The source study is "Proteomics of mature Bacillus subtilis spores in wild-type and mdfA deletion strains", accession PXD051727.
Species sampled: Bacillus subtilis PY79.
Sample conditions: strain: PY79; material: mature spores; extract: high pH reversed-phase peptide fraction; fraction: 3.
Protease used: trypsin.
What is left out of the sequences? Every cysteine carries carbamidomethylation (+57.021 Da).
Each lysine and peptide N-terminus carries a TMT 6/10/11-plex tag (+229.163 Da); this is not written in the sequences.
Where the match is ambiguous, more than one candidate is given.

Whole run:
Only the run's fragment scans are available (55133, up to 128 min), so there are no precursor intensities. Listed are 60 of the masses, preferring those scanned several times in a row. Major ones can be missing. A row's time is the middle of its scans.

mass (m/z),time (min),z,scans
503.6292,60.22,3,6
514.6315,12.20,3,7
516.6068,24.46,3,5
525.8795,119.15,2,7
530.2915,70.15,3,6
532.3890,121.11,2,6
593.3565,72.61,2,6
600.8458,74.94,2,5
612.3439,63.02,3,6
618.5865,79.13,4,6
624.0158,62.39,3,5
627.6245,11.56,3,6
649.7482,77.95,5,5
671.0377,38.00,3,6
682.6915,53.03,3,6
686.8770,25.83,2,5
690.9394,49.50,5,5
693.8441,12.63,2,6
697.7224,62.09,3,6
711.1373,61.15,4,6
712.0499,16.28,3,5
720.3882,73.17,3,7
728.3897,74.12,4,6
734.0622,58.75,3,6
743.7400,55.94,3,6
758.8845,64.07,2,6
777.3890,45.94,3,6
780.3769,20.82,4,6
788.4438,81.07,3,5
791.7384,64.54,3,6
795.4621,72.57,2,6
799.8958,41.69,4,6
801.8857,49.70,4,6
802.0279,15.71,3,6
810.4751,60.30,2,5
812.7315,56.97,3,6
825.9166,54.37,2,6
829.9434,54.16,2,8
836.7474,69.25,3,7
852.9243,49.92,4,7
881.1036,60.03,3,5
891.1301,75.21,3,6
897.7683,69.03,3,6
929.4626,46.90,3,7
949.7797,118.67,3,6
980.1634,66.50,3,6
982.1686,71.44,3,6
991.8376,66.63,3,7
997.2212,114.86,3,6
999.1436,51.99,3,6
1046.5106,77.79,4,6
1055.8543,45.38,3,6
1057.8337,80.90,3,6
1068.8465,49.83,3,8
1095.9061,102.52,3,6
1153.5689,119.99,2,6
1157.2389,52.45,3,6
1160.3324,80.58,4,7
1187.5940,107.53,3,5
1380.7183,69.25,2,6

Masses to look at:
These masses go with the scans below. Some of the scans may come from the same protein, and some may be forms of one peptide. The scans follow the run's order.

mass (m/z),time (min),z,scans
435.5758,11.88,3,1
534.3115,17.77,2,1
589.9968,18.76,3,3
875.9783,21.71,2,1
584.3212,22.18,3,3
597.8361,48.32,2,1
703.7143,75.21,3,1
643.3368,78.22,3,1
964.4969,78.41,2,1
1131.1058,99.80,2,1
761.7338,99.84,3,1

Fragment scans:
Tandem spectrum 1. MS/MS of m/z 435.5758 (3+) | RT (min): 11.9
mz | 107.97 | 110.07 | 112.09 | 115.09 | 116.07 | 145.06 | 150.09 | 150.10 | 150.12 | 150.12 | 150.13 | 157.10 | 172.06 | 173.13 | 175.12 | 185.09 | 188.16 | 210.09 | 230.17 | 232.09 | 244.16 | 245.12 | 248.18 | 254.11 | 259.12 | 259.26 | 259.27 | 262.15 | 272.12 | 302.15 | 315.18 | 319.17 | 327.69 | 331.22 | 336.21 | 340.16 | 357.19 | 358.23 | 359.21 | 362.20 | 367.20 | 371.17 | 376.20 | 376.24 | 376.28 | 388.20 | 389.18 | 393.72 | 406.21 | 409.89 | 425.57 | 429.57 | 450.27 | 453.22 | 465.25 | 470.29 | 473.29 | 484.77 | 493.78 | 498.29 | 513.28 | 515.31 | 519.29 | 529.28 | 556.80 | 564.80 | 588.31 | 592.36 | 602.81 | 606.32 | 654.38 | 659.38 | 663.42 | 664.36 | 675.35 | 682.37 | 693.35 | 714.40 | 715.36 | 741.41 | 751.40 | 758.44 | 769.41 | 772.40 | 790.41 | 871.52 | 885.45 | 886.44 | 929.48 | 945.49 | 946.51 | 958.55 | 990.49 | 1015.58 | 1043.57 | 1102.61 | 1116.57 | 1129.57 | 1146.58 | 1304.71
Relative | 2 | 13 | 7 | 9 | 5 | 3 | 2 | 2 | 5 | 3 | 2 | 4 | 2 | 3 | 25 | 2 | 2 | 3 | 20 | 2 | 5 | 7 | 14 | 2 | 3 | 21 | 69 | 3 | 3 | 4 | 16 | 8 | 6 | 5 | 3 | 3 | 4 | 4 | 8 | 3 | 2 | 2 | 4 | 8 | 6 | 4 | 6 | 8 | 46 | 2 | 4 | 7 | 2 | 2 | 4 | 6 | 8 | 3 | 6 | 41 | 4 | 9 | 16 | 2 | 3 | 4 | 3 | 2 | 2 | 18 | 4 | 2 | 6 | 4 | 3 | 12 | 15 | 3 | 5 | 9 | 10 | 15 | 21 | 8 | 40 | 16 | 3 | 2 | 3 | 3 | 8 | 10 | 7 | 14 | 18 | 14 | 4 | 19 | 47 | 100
Peak assignments: 175.12 y1 +R, 262.15 y2 +S, 319.17 y3 +G, 406.21 y4 +S, 519.29 y5 +I, 606.32 y6 +S, 693.35 y7 +S, 790.41 y8 +P, 946.51 y9 +R, 359.21 b1 +E, 515.31 b2 +R, 393.72 b5^2+ +PSS, 450.27 b6^2+ +I, 493.78 b7^2+ +S, 1043.57 b8 +G, 245.12 y2-NH3, 302.15 y3-NH3, 388.20 y4-H2O, 389.18 y4-NH3, 588.31 y6-H2O, 675.35 y7-H2O, 772.40 y8-H2O, 929.48 y9-NH3, 465.25 y9-NH3^2+, 498.29 b2-NH3, 682.37 b4-NH3, 769.41 b5-NH3, 484.77 b7-H2O^2+, 513.28 b8-H2O^2+, 556.80 b9-H2O^2+, 331.22 a1, 1015.58 a8, 429.57 parent-H2O^3+, 1304.71 parent, 232.09 internal-SGS, 254.11 internal-PSS-H2O, 272.12 internal-PSS, 112.09 immonium R-NH3, 230.17 tag ion
Possible identities: {"ERPSSISGSR": "99%"}
Protein: Surfactin synthase subunit 2 (srfAB, Q04747)

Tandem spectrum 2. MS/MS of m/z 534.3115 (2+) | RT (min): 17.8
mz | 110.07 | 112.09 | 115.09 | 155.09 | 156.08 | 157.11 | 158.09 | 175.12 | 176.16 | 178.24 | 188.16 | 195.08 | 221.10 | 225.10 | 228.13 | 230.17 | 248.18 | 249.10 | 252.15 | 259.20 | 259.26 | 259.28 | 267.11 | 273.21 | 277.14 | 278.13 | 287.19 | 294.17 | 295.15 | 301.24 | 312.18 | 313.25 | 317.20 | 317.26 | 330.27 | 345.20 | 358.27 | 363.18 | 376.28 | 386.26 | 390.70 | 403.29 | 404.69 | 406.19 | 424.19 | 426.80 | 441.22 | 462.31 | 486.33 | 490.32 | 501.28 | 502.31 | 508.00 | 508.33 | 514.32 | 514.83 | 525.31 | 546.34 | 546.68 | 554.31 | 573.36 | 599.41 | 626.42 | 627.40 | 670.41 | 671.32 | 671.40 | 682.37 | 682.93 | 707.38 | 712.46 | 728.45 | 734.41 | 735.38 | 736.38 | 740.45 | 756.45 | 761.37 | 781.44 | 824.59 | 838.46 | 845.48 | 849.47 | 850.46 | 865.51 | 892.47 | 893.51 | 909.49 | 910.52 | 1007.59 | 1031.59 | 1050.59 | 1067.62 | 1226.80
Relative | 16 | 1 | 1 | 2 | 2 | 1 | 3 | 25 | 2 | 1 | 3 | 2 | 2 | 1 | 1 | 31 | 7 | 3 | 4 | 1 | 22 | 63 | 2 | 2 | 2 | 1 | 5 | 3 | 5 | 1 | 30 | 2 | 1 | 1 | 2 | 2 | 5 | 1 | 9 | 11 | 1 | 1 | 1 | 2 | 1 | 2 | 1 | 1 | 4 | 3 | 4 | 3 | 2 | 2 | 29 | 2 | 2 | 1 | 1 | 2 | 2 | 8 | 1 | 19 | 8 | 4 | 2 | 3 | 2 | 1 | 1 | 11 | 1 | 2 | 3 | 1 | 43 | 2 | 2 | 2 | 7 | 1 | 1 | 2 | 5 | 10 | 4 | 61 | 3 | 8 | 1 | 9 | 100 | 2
Peak assignments: 175.12 y1 +R, 312.18 y2 +H, 441.22 y3 +E, 554.31 y4 +I, 682.37 y5 +Q, 781.44 y6 +V, 287.19 b1 +G, 386.26 b2 +V, 514.32 b3 +Q, 627.40 b4 +I, 756.45 b5 +E, 893.51 b6 +H, 157.11 y1-H2O, 158.09 y1-NH3, 294.17 y2-H2O, 295.15 y2-NH3, 424.19 y3-NH3, 259.20 a1, 358.27 a2, 486.33 a3, 599.41 a4, 728.45 a5, 865.51 a6, 525.31 parent-H2O^2+, 1067.62 parent, 110.07 immonium H, 112.09 immonium R-NH3, 230.17 tag ion
Possible identities: {"GVQIEHR": "50%", "GVQLEHR": "50%"}
Leucine and isoleucine cannot be told apart here.
Protein: Surfactin synthase subunit 2 (srfAB, Q04747)

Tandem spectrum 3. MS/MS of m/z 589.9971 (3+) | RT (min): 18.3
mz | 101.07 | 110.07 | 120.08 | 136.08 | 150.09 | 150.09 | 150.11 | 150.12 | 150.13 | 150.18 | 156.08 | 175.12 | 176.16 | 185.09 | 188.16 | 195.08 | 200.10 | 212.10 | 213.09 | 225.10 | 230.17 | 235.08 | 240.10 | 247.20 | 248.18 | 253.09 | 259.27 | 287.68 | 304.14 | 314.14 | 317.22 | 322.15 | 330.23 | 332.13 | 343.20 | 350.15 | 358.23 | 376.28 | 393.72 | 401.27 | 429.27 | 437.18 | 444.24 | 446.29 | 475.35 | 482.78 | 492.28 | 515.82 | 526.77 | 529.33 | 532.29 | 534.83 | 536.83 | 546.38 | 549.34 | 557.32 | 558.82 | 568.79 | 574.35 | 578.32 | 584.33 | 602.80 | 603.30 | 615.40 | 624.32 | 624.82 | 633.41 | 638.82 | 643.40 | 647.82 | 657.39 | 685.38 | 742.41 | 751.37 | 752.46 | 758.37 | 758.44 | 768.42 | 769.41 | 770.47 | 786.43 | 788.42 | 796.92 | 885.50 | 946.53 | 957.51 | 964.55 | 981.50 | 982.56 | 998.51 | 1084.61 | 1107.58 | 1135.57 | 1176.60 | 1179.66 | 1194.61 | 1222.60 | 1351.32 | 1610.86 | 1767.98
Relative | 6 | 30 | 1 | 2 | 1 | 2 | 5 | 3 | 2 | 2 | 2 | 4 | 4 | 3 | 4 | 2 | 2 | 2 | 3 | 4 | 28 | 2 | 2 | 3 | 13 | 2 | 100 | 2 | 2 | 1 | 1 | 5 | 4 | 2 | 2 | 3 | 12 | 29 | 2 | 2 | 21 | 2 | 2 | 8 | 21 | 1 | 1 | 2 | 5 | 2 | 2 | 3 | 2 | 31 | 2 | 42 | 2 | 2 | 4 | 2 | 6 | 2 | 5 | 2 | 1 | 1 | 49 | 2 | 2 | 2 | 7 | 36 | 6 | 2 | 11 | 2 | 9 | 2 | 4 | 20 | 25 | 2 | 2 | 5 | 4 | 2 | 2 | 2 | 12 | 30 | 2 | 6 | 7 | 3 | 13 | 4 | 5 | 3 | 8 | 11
Peak assignments: 376.28 y1 +K, 475.35 y2 +V, 546.38 y3 +A, 633.41 y4 +S, 770.47 y5 +H, 885.50 y6 +D, 982.56 y7 +P, 358.23 b1 +Q, 429.27 b2 +A, 557.32 b3 +Q, 685.38 b4 +Q, 786.43 b5 +T, 998.51 b7 +PD, 1135.57 b8 +H, 1222.60 b9 +S, 615.40 y4-H2O, 752.46 y5-H2O, 964.55 y7-H2O, 482.78 y7-H2O^2+, 768.42 b5-H2O, 602.80 b9-H2O^2+, 330.23 a1, 401.27 a2, 529.33 a3, 657.39 a4, 758.44 a5, 1107.58 a8, 1194.61 a9, 584.33 parent-NH3^3+, 1767.98 parent, 185.09 internal-PD-CO, 200.10 internal-AQ, 213.09 internal-PD, 225.10 internal-HS, 253.09 internal-DH, 314.14 internal-TPD, 350.15 internal-PDH, 437.18 internal-PDHS, 101.07 immonium Q, 110.07 immonium H, 230.17 tag ion
Possible identities: {"QAQQTPDHSAVK": "99%"}
Protein: Surfactin synthase subunit 2 (srfAB, Q04747)

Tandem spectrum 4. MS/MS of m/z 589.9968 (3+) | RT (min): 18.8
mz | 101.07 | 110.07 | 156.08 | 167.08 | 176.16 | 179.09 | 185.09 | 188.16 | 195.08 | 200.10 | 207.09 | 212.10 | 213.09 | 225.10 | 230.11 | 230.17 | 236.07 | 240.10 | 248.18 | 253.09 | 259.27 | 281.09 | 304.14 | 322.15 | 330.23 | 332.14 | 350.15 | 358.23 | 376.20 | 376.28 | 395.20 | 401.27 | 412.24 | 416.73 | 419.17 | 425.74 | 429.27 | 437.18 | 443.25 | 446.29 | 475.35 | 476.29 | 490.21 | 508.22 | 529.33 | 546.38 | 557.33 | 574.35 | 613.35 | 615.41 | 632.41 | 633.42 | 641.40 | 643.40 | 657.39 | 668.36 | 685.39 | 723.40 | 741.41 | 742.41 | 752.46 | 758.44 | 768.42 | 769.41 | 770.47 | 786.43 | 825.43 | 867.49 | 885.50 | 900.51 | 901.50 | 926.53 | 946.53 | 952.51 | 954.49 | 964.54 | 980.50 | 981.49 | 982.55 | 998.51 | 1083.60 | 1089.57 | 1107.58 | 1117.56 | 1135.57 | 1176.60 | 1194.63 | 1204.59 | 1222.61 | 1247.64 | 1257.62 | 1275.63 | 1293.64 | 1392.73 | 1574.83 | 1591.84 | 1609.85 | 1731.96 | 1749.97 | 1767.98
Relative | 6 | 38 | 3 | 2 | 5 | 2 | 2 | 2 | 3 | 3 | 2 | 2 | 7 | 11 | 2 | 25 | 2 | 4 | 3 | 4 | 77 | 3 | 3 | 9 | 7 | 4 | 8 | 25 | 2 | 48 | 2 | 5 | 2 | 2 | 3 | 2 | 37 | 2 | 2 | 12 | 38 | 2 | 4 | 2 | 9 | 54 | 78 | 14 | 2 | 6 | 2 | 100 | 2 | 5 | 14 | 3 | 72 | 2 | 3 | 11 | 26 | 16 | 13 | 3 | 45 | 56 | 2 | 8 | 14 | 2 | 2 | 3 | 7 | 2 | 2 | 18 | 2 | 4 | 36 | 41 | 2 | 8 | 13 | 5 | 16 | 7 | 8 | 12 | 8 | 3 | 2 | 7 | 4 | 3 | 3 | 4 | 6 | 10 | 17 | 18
Same precursor as scan 3 and at about the same time. Shared peaks include that scan's b9, y1, y2, y3, y4, y5, y6 and y7.
Peak assignments: 376.28 y1 +K, 475.35 y2 +V, 546.38 y3 +A, 633.42 y4 +S, 770.47 y5 +H, 885.50 y6 +D, 443.25 y6^2+, 982.55 y7 +P, 1083.60 y8 +T, 358.23 b1 +Q, 429.27 b2 +A, 557.33 b3 +Q, 685.39 b4 +Q, 786.43 b5 +T, 998.51 b7 +PD, 1135.57 b8 +H, 1222.61 b9 +S, 1293.64 b10 +A, 615.41 y4-H2O, 752.46 y5-H2O, 867.49 y6-H2O, 964.54 y7-H2O, 1194.63 y9-NH3, 412.24 b2-NH3, 668.36 b4-NH3, 768.42 b5-H2O, 769.41 b5-NH3, 980.50 b7-H2O, 981.49 b7-NH3, 1117.56 b8-H2O, 1204.59 b9-H2O, 1275.63 b10-H2O, 330.23 a1, 401.27 a2, 529.33 a3, 657.39 a4, 758.44 a5, 1107.58 a8, 1767.98 parent, 185.09 internal-PD-CO, 200.10 internal-AQ, 207.09 internal-HS-H2O, 212.10 internal-QT-H2O, 213.09 internal-PD, 225.10 internal-HS, 230.11 internal-QT, 253.09 internal-DH, 350.15 internal-PDH, 395.20 internal-HSAV, 437.18 internal-PDHS, 508.22 internal-PDHSA, 101.07 immonium Q, 110.07 immonium H, 230.17 tag ion
Possible identities: {"QAQQTPDHSAVK": "99%"}
Protein: Surfactin synthase subunit 2 (srfAB, Q04747)

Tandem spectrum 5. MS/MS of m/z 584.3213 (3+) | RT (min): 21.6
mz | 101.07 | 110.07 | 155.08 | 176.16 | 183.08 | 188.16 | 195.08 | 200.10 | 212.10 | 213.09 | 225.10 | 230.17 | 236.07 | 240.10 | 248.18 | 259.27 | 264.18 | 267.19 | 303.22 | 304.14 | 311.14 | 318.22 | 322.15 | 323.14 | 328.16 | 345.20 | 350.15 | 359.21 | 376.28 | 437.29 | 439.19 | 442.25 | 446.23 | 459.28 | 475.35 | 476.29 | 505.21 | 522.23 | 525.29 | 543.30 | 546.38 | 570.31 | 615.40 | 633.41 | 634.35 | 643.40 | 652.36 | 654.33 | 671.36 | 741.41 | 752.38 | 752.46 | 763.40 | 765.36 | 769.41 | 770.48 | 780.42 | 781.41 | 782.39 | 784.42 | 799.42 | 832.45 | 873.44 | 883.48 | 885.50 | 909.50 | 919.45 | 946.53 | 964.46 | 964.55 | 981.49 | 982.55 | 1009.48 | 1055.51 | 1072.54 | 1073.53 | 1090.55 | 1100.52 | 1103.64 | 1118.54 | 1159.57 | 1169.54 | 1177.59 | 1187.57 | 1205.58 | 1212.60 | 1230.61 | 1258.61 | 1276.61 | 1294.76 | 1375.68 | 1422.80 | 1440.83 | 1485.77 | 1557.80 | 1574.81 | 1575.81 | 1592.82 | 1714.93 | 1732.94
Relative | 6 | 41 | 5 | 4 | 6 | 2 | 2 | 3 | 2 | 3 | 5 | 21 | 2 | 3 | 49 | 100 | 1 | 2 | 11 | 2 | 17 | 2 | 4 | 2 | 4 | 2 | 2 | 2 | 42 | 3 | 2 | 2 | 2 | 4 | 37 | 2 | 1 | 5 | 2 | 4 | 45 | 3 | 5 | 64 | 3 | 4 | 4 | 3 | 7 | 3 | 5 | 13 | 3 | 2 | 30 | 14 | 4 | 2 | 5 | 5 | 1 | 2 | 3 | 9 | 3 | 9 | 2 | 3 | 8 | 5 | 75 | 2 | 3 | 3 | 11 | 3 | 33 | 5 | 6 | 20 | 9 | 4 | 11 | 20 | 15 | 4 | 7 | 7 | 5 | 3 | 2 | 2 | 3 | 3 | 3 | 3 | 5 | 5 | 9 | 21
Peak assignments: 376.28 y1 +K, 475.35 y2 +V, 546.38 y3 +A, 633.41 y4 +S, 770.48 y5 +H, 885.50 y6 +D, 982.55 y7 +P, 769.41 b5, 981.49 b7 +PD, 1118.54 b8 +H, 1205.58 b9 +S, 1276.61 b10 +A, 1375.68 b11 +V, 615.40 y4-H2O, 752.46 y5-H2O, 964.55 y7-H2O, 752.38 b5-NH3, 964.46 b7-NH3, 1187.57 b9-H2O, 1258.61 b10-H2O, 741.41 a5, 1090.55 a8, 1177.59 a9, 200.10 internal-AQ, 213.09 internal-PD, 225.10 internal-HS, 328.16 internal-AQQ, 350.15 internal-PDH, 101.07 immonium Q, 110.07 immonium H, 230.17 tag ion
Possible identities: {"Q[-17.0265]AQQTPDHSAVK": "25%", "QAQ[-17.0265]QTPDHSAVK": "25%", "QAQQ[-17.0265]TPDHSAVK": "25%"}
These differ only in where the modification sits.
Protein: Surfactin synthase subunit 2 (srfAB, Q04747), if the peptide is right

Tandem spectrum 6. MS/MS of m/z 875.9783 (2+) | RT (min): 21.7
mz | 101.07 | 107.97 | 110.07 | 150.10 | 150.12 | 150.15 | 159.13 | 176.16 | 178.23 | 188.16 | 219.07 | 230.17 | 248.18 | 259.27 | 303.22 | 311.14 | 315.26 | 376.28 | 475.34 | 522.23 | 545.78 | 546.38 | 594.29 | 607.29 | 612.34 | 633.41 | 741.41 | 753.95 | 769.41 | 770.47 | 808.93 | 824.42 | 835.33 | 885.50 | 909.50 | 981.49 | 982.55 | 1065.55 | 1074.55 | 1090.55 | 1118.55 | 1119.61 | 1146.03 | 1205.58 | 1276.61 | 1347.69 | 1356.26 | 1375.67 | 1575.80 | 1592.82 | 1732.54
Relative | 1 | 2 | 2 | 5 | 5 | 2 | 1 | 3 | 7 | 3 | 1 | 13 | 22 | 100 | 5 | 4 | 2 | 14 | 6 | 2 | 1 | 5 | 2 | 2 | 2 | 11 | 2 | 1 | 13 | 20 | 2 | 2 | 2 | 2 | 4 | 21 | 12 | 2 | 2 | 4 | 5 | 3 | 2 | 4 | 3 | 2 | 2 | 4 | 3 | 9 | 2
Peak assignments: 376.28 y1 +K, 475.34 y2 +V, 546.38 y3 +A, 633.41 y4 +S, 770.47 y5 +H, 885.50 y6 +D, 982.55 y7 +P, 769.41 b5, 981.49 b7 +PD, 1118.55 b8 +H, 1205.58 b9 +S, 1276.61 b10 +A, 1375.67 b11 +V, 594.29 b9-H2O^2+, 741.41 a5, 1090.55 a8, 1347.69 a11, 607.29 internal-PDHSAV, 101.07 immonium Q, 110.07 immonium H, 230.17 tag ion
Possible identities: {"Q[-17.0265]AQQTPDHSAVK": "25%", "QAQ[-17.0265]QTPDHSAVK": "25%", "QAQQ[-17.0265]TPDHSAVK": "25%"}
These differ only in where the modification sits.
Protein: Surfactin synthase subunit 2 (srfAB, Q04747), if the peptide is right

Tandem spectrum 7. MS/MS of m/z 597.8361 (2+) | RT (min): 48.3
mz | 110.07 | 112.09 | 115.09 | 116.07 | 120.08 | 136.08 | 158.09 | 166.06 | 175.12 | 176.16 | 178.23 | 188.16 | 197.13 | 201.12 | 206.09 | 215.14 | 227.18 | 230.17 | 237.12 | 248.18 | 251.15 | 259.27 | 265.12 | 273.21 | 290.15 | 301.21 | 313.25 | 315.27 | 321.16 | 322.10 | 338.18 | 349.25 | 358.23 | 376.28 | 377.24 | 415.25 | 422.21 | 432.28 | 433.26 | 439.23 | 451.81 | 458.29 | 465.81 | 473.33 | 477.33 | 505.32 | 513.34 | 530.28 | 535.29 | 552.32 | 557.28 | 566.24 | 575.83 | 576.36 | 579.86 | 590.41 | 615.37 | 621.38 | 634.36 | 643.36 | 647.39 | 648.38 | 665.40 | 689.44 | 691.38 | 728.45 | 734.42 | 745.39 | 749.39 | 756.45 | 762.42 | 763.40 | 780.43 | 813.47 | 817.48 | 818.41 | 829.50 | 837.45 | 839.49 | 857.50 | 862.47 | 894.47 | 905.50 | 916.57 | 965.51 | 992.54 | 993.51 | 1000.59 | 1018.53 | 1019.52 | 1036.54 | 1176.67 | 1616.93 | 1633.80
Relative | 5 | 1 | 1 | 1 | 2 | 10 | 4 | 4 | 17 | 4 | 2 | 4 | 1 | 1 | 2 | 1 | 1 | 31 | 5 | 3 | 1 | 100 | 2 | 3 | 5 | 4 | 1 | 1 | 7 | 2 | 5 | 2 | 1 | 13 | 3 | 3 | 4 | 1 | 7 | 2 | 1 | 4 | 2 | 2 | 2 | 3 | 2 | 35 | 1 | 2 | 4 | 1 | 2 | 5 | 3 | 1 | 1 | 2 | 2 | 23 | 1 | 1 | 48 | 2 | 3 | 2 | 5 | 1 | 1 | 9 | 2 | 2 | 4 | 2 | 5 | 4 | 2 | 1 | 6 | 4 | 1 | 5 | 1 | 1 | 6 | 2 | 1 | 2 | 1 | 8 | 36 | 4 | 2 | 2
Peak assignments: 175.12 y1 +R, 338.18 y2 +Y, 439.23 y3 +T, 552.32 y4 +L, 665.40 y5 +L, 780.43 y6 +N[+0.9840], 837.45 y7 +G, 894.47 y8 +G, 301.21 b1 +A, 358.23 b2 +G, 415.25 b3 +G, 530.28 b4 +N[+0.9840], 643.36 b5 +L, 756.45 b6 +L, 857.50 b7 +T, 158.09 y1-NH3, 321.16 y2-NH3, 422.21 y3-NH3, 535.29 y4-NH3, 647.39 y5-H2O, 648.38 y5-NH3, 762.42 y6-H2O, 763.40 y6-NH3, 839.49 b7-H2O, 273.21 a1, 615.37 a5, 728.45 a6, 829.50 a7, 112.09 immonium R-NH3, 136.08 immonium Y, 230.17 tag ion
Possible identities: {"AGGN[+0.9840]LLTYR": "99%"}
Protein: Surfactin synthase subunit 2 (srfAB, Q04747)

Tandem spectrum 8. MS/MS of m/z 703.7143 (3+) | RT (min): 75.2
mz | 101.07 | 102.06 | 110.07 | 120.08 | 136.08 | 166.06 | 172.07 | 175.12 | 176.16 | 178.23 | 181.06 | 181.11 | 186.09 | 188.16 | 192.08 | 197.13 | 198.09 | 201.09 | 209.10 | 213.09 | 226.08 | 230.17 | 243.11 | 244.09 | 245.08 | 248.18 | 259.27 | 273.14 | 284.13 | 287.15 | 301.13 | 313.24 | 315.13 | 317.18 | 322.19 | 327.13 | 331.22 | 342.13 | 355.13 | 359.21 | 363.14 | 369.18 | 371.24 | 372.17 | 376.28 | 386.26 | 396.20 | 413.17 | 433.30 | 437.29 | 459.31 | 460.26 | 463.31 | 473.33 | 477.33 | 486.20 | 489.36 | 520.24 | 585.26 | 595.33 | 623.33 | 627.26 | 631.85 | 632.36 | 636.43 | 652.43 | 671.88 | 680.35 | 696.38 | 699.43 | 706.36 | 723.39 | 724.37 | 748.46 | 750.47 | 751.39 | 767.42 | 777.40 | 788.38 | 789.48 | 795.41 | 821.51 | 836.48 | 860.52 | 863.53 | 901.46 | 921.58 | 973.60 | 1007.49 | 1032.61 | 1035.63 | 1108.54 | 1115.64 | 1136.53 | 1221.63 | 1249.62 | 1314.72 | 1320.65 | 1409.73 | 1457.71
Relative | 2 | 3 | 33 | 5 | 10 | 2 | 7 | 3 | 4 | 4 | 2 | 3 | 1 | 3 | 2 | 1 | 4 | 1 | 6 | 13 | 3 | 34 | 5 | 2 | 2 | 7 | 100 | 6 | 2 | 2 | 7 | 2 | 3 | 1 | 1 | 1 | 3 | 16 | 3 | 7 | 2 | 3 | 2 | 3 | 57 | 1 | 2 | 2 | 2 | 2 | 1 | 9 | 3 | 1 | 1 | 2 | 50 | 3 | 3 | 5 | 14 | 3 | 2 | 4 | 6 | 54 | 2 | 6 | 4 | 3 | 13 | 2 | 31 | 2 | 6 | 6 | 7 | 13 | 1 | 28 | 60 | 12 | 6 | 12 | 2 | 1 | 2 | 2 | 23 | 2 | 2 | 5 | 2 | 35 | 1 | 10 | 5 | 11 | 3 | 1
Peak assignments: 376.28 y1 +K, 489.36 y2 +I, 652.43 y3 +Y, 789.48 y4 +H, 860.52 y5 +A, 973.60 y6 +I, 1314.72 y9 +PDE, 359.21 b1 +E, 460.26 b2 +T, 623.33 b3 +Y, 724.37 b4 +T, 795.41 b5 +A, 1007.49 b7 +PD, 1136.53 b8 +E, 1249.62 b9 +I, 1320.65 b10 +A, 1457.71 b11 +H, 706.36 b4-H2O, 777.40 b5-H2O, 331.22 a1, 595.33 a3, 696.38 a4, 767.42 a5, 1108.54 a8, 1221.63 a9, 181.11 internal-AH-CO, 209.10 internal-AH, 213.09 internal-PD, 245.08 internal-DE, 273.14 internal-HY-CO, 284.13 internal-APD, 301.13 internal-HY, 322.19 internal-IAH, 342.13 internal-PDE, 372.17 internal-AHY, 413.17 internal-APDE, 102.06 immonium E, 110.07 immonium H, 136.08 immonium Y, 230.17 tag ion
Possible identities: {"ETYTAPDEIAHYIK": "99%"}
Protein: Surfactin synthase subunit 2 (srfAB, Q04747)

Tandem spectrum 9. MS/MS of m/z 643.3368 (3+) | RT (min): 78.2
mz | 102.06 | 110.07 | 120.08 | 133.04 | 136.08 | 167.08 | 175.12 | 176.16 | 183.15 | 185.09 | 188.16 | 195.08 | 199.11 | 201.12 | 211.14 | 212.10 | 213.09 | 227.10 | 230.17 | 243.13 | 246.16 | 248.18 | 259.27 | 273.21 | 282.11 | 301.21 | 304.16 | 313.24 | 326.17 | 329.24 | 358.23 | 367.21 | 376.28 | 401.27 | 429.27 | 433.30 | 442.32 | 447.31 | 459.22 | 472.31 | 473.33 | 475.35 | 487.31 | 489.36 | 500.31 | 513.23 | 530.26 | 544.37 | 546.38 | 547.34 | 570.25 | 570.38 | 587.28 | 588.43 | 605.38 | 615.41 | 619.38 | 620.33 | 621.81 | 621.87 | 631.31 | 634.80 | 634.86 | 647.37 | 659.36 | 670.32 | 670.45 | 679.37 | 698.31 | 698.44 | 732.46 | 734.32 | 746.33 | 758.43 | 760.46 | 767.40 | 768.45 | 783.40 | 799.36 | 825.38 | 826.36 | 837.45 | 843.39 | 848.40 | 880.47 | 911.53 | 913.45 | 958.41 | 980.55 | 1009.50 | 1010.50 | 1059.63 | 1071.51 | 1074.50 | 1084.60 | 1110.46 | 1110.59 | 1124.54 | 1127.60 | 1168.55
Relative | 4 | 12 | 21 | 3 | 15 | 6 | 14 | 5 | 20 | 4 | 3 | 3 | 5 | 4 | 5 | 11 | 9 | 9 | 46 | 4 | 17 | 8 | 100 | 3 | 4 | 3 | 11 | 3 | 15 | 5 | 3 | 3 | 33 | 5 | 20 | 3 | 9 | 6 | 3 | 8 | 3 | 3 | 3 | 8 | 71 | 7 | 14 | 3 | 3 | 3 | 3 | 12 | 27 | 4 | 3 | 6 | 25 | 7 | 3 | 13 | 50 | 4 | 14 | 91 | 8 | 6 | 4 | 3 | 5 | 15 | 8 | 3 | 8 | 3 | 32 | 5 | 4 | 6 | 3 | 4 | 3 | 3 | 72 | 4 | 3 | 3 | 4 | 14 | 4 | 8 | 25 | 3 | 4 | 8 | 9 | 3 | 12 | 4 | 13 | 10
Peak assignments: 175.12 y1 +R, 304.16 y2 +E, 530.26 y4 +PE, 631.31 y5 +T, 746.33 y6 +D, 843.39 y7 +P, 958.41 y8 +D, 1071.51 y9 +I, 1168.55 y10 +P, 301.21 b1 +A, 358.23 b2 +G, 429.27 b3 +A, 500.31 b4 +A, 647.37 b5 +F, 760.46 b6 +L, 513.23 y4-NH3, 825.38 y7-H2O, 826.36 y7-NH3, 273.21 a1, 401.27 a3, 472.31 a4, 619.38 a5, 732.46 a6, 326.17 internal-PID, 102.06 immonium E, 120.08 immonium F, 230.17 tag ion
Possible identities: {"AGAAFLPIDPDTPEER": "99%"}
Protein: Surfactin synthase subunit 2 (srfAB, Q04747)

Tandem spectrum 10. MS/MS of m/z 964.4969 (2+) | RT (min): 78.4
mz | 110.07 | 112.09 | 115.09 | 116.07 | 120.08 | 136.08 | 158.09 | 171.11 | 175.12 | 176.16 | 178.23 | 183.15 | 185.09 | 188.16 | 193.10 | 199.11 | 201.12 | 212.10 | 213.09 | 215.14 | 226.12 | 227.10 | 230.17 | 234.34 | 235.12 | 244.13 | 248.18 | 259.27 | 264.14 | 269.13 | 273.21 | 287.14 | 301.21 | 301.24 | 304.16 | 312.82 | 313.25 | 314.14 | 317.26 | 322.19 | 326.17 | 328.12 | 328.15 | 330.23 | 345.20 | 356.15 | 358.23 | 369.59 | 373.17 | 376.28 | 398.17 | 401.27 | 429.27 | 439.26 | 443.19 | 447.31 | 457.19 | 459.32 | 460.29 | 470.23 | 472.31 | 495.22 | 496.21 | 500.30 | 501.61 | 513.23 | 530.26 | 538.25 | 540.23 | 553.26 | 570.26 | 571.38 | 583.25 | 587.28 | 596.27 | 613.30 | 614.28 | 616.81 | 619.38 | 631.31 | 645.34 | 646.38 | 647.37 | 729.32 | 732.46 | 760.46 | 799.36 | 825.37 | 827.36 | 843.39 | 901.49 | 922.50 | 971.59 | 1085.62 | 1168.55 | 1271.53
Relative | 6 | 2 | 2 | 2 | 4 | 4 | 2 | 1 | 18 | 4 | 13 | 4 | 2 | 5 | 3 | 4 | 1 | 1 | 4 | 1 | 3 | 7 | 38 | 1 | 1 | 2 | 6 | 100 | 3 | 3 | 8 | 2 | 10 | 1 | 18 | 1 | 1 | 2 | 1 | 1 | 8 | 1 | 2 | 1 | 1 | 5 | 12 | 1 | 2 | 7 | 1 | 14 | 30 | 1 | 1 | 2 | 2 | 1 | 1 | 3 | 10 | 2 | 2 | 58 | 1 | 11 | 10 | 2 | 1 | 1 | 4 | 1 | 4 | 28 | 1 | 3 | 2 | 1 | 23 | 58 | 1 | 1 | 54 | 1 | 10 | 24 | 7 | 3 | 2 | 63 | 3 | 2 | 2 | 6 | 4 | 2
The same neutral mass as scan 9, in a different charge state and at about the same time. Recurring here: scan 9's b5, b6, y1, y2, y4, y5, y7 and y10.
Peak assignments: 175.12 y1 +R, 304.16 y2 +E, 530.26 y4 +PE, 631.31 y5 +T, 843.39 y7 +PD, 1168.55 y10 +PID, 301.21 b1 +A, 358.23 b2 +G, 429.27 b3 +A, 500.30 b4 +A, 647.37 b5 +F, 760.46 b6 +L, 1085.62 b9 +PID, 158.09 y1-NH3, 287.14 y2-NH3, 513.23 y4-NH3, 613.30 y5-H2O, 614.28 y5-NH3, 273.21 a1, 330.23 a2, 401.27 a3, 472.31 a4, 619.38 a5, 732.46 a6, 171.11 internal-TP-CO, 185.09 internal-DP-CO, 199.11 internal-TP, 213.09 internal-DP, 227.10 internal-PE, 314.14 internal-PDT, 326.17 internal-PID, 328.12 internal-DPD, 328.15 internal-TPE, 356.15 internal-PEE, 439.26 internal-LPID, 457.19 internal-TPEE, 538.25 internal-PIDPD, 540.23 internal-PDTPE, 112.09 immonium R-NH3, 120.08 immonium F, 230.17 tag ion
Possible identities: {"AGAAFLPIDPDTPEER": "90%"}
Protein: Surfactin synthase subunit 2 (srfAB, Q04747)

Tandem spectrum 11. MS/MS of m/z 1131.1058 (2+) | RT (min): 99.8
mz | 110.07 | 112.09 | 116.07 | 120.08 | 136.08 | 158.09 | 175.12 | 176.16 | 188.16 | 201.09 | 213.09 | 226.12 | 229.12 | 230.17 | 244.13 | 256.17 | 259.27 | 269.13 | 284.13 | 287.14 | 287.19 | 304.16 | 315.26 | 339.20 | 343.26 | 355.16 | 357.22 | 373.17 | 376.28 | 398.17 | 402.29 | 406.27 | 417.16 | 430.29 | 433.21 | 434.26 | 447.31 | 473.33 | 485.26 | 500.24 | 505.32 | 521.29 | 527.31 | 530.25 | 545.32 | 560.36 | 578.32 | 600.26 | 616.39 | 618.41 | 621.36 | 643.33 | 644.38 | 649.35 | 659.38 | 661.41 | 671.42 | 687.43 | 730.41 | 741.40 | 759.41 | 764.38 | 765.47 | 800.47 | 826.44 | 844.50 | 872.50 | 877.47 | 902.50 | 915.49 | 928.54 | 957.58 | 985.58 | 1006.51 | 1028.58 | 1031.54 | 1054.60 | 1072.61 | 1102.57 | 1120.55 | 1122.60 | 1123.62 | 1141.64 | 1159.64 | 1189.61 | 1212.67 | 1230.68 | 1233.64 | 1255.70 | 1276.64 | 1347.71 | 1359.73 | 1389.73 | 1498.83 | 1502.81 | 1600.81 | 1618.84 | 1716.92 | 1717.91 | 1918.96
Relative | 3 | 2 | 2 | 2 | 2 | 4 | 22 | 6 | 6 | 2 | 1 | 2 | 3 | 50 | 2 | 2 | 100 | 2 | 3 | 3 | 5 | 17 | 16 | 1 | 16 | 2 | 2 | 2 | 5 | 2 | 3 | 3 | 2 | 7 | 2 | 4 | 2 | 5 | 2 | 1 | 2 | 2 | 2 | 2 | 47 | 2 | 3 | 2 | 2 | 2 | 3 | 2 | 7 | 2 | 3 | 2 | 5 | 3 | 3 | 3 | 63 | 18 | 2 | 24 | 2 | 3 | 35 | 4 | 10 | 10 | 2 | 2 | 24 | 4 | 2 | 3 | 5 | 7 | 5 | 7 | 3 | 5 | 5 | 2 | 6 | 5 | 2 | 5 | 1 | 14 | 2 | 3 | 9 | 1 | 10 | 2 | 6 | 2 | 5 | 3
Peak assignments: 175.12 y1 +R, 304.16 y2 +E, 433.21 y3 +E, 659.38 y5 +LL, 730.41 y6 +A, 902.50 y8 +TA, 1031.54 y9 +E, 1102.57 y10 +A, 1189.61 y11 +S, 1276.64 y12 +S, 1389.73 y13 +L, 1502.81 y14 +L, 1716.92 y16 +VD, 1918.96 y18 +SD, 343.26 b1 +L, 430.29 b2 +S, 545.32 b3 +D, 644.38 b4 +V, 759.41 b5 +D, 872.50 b6 +L, 985.58 b7 +L, 1072.61 b8 +S, 1159.64 b9 +S, 1230.68 b10 +A, 1359.73 b11 +E, 158.09 y1-NH3, 287.14 y2-NH3, 1600.81 y15-NH3, 527.31 b3-H2O, 741.40 b5-H2O, 1054.60 b8-H2O, 1141.64 b9-H2O, 1212.67 b10-H2O, 315.26 a1, 402.29 a2, 616.39 a4, 844.50 a6, 957.58 a7, 1122.60 parent-NH3^2+, 201.09 internal-AE, 226.12 internal-TAA-H2O, 229.12 internal-DL, 244.13 internal-TAA, 256.17 internal-AAL, 357.22 internal-TAAL, 373.17 internal-AETA, 417.16 internal-SDVD, 485.26 internal-LLEE, 112.09 immonium R-NH3, 230.17 tag ion
Possible identities: {"LSDVDLLSSAETAALLEER": "99%"}
Protein: Surfactin synthase subunit 2 (srfAB, Q04747)

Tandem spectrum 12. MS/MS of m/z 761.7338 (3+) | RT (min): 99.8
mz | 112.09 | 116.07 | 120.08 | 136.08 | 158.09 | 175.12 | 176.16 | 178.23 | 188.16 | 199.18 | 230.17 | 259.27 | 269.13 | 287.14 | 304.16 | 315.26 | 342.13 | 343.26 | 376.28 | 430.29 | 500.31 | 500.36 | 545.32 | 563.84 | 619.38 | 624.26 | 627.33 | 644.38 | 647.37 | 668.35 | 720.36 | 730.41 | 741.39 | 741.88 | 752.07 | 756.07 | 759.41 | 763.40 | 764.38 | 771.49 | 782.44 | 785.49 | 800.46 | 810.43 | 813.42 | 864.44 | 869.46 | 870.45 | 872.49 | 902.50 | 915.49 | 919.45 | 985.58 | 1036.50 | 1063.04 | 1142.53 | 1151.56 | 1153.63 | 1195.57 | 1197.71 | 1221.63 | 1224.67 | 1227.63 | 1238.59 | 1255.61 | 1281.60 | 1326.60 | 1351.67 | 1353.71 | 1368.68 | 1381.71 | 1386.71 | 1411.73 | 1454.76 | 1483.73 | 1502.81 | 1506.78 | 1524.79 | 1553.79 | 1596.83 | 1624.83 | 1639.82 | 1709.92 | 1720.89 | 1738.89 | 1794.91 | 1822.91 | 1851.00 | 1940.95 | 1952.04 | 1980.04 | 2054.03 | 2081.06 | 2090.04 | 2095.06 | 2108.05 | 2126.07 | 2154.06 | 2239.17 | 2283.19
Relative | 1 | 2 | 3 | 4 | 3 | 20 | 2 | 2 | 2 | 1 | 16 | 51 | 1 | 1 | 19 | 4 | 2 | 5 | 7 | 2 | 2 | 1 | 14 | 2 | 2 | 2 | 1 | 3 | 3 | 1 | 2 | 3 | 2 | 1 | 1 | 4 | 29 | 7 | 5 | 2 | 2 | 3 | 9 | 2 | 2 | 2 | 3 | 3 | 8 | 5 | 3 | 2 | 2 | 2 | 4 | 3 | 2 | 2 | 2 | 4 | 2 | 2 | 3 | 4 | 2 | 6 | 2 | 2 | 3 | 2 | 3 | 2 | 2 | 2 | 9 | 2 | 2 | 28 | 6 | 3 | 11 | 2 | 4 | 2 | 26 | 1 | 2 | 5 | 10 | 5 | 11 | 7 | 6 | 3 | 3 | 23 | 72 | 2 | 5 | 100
Relative to scan 11, this peptide measures about 21.98 Da heavier. The peaks in common include scan 11's b4, b5, b6, b7, y1, y2, y6 and y8. Shifted by that mass: scan 11's b11 to 1381.71, y14 to 1524.79, y16 to 1738.89, y18 to 1940.95.
Peak assignments: 175.12 y1 +R, 304.16 y2 +E, 730.41 y6, 902.50 y8 +TA, 1524.79 y14, 1639.82 y15 +D, 1738.89 y16 +V, 1940.95 y18 +SD, 343.26 b1 +L, 430.29 b2 +S, 545.32 b3 +D, 644.38 b4 +V, 759.41 b5 +D, 872.49 b6 +L, 985.58 b7 +L, 1381.71 b11, 1553.79 b13 +TA, 1624.83 b14 +A, 1851.00 b16 +LL, 1980.04 b17 +E, 158.09 y1-NH3, 287.14 y2-NH3, 1036.50 y9-NH3, 1281.60 y12-NH3, 1506.78 y14-H2O, 1720.89 y16-H2O, 741.39 b5-H2O, 315.26 a1, 1353.71 a11, 1596.83 a14, 1952.04 a17, 756.07 parent-NH3^3+, 2283.19 parent, 112.09 immonium R-NH3, 230.17 tag ion
Possible identities: {"LSDVDLLSSAETAALLEER with a sodium ion in place of a proton (+21.982 Da); the site is not settled": "90%"}
Protein: Surfactin synthase subunit 2 (srfAB, Q04747)

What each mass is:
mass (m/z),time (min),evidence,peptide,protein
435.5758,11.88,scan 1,ERPSSISGSR,srfAB
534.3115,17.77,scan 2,GVQIEHR (I or L uncertain),srfAB
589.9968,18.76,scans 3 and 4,QAQQTPDHSAVK,srfAB
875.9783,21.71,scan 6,Q[-17.0265]AQQTPDHSAVK (only a guess),"srfAB, if the peptide is right"
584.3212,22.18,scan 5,Q[-17.0265]AQQTPDHSAVK (only a guess),"srfAB, if the peptide is right"
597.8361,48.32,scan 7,AGGN[+0.9840]LLTYR,srfAB
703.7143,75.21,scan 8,ETYTAPDEIAHYIK,srfAB
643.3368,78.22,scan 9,AGAAFLPIDPDTPEER,srfAB
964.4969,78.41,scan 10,AGAAFLPIDPDTPEER,srfAB
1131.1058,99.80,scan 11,LSDVDLLSSAETAALLEER,srfAB
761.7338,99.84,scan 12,LSDVDLLSSAETAALLEER with a sodium ion in place of a proton (+21.982 Da); the site is not settled,srfAB

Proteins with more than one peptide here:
- Scans 1, 2, 3, 4, 7, 8, 9, 10, 11 and 12: 7 peptides of Surfactin synthase subunit 2 (srfAB, Q04747). These scans cover residues 1470-1488, 1505-1525, 1569-1584, 1628-1637, 1654-1660 and 1712-1725 of its 3583 residues. Scans 5 and 6 may belong here too.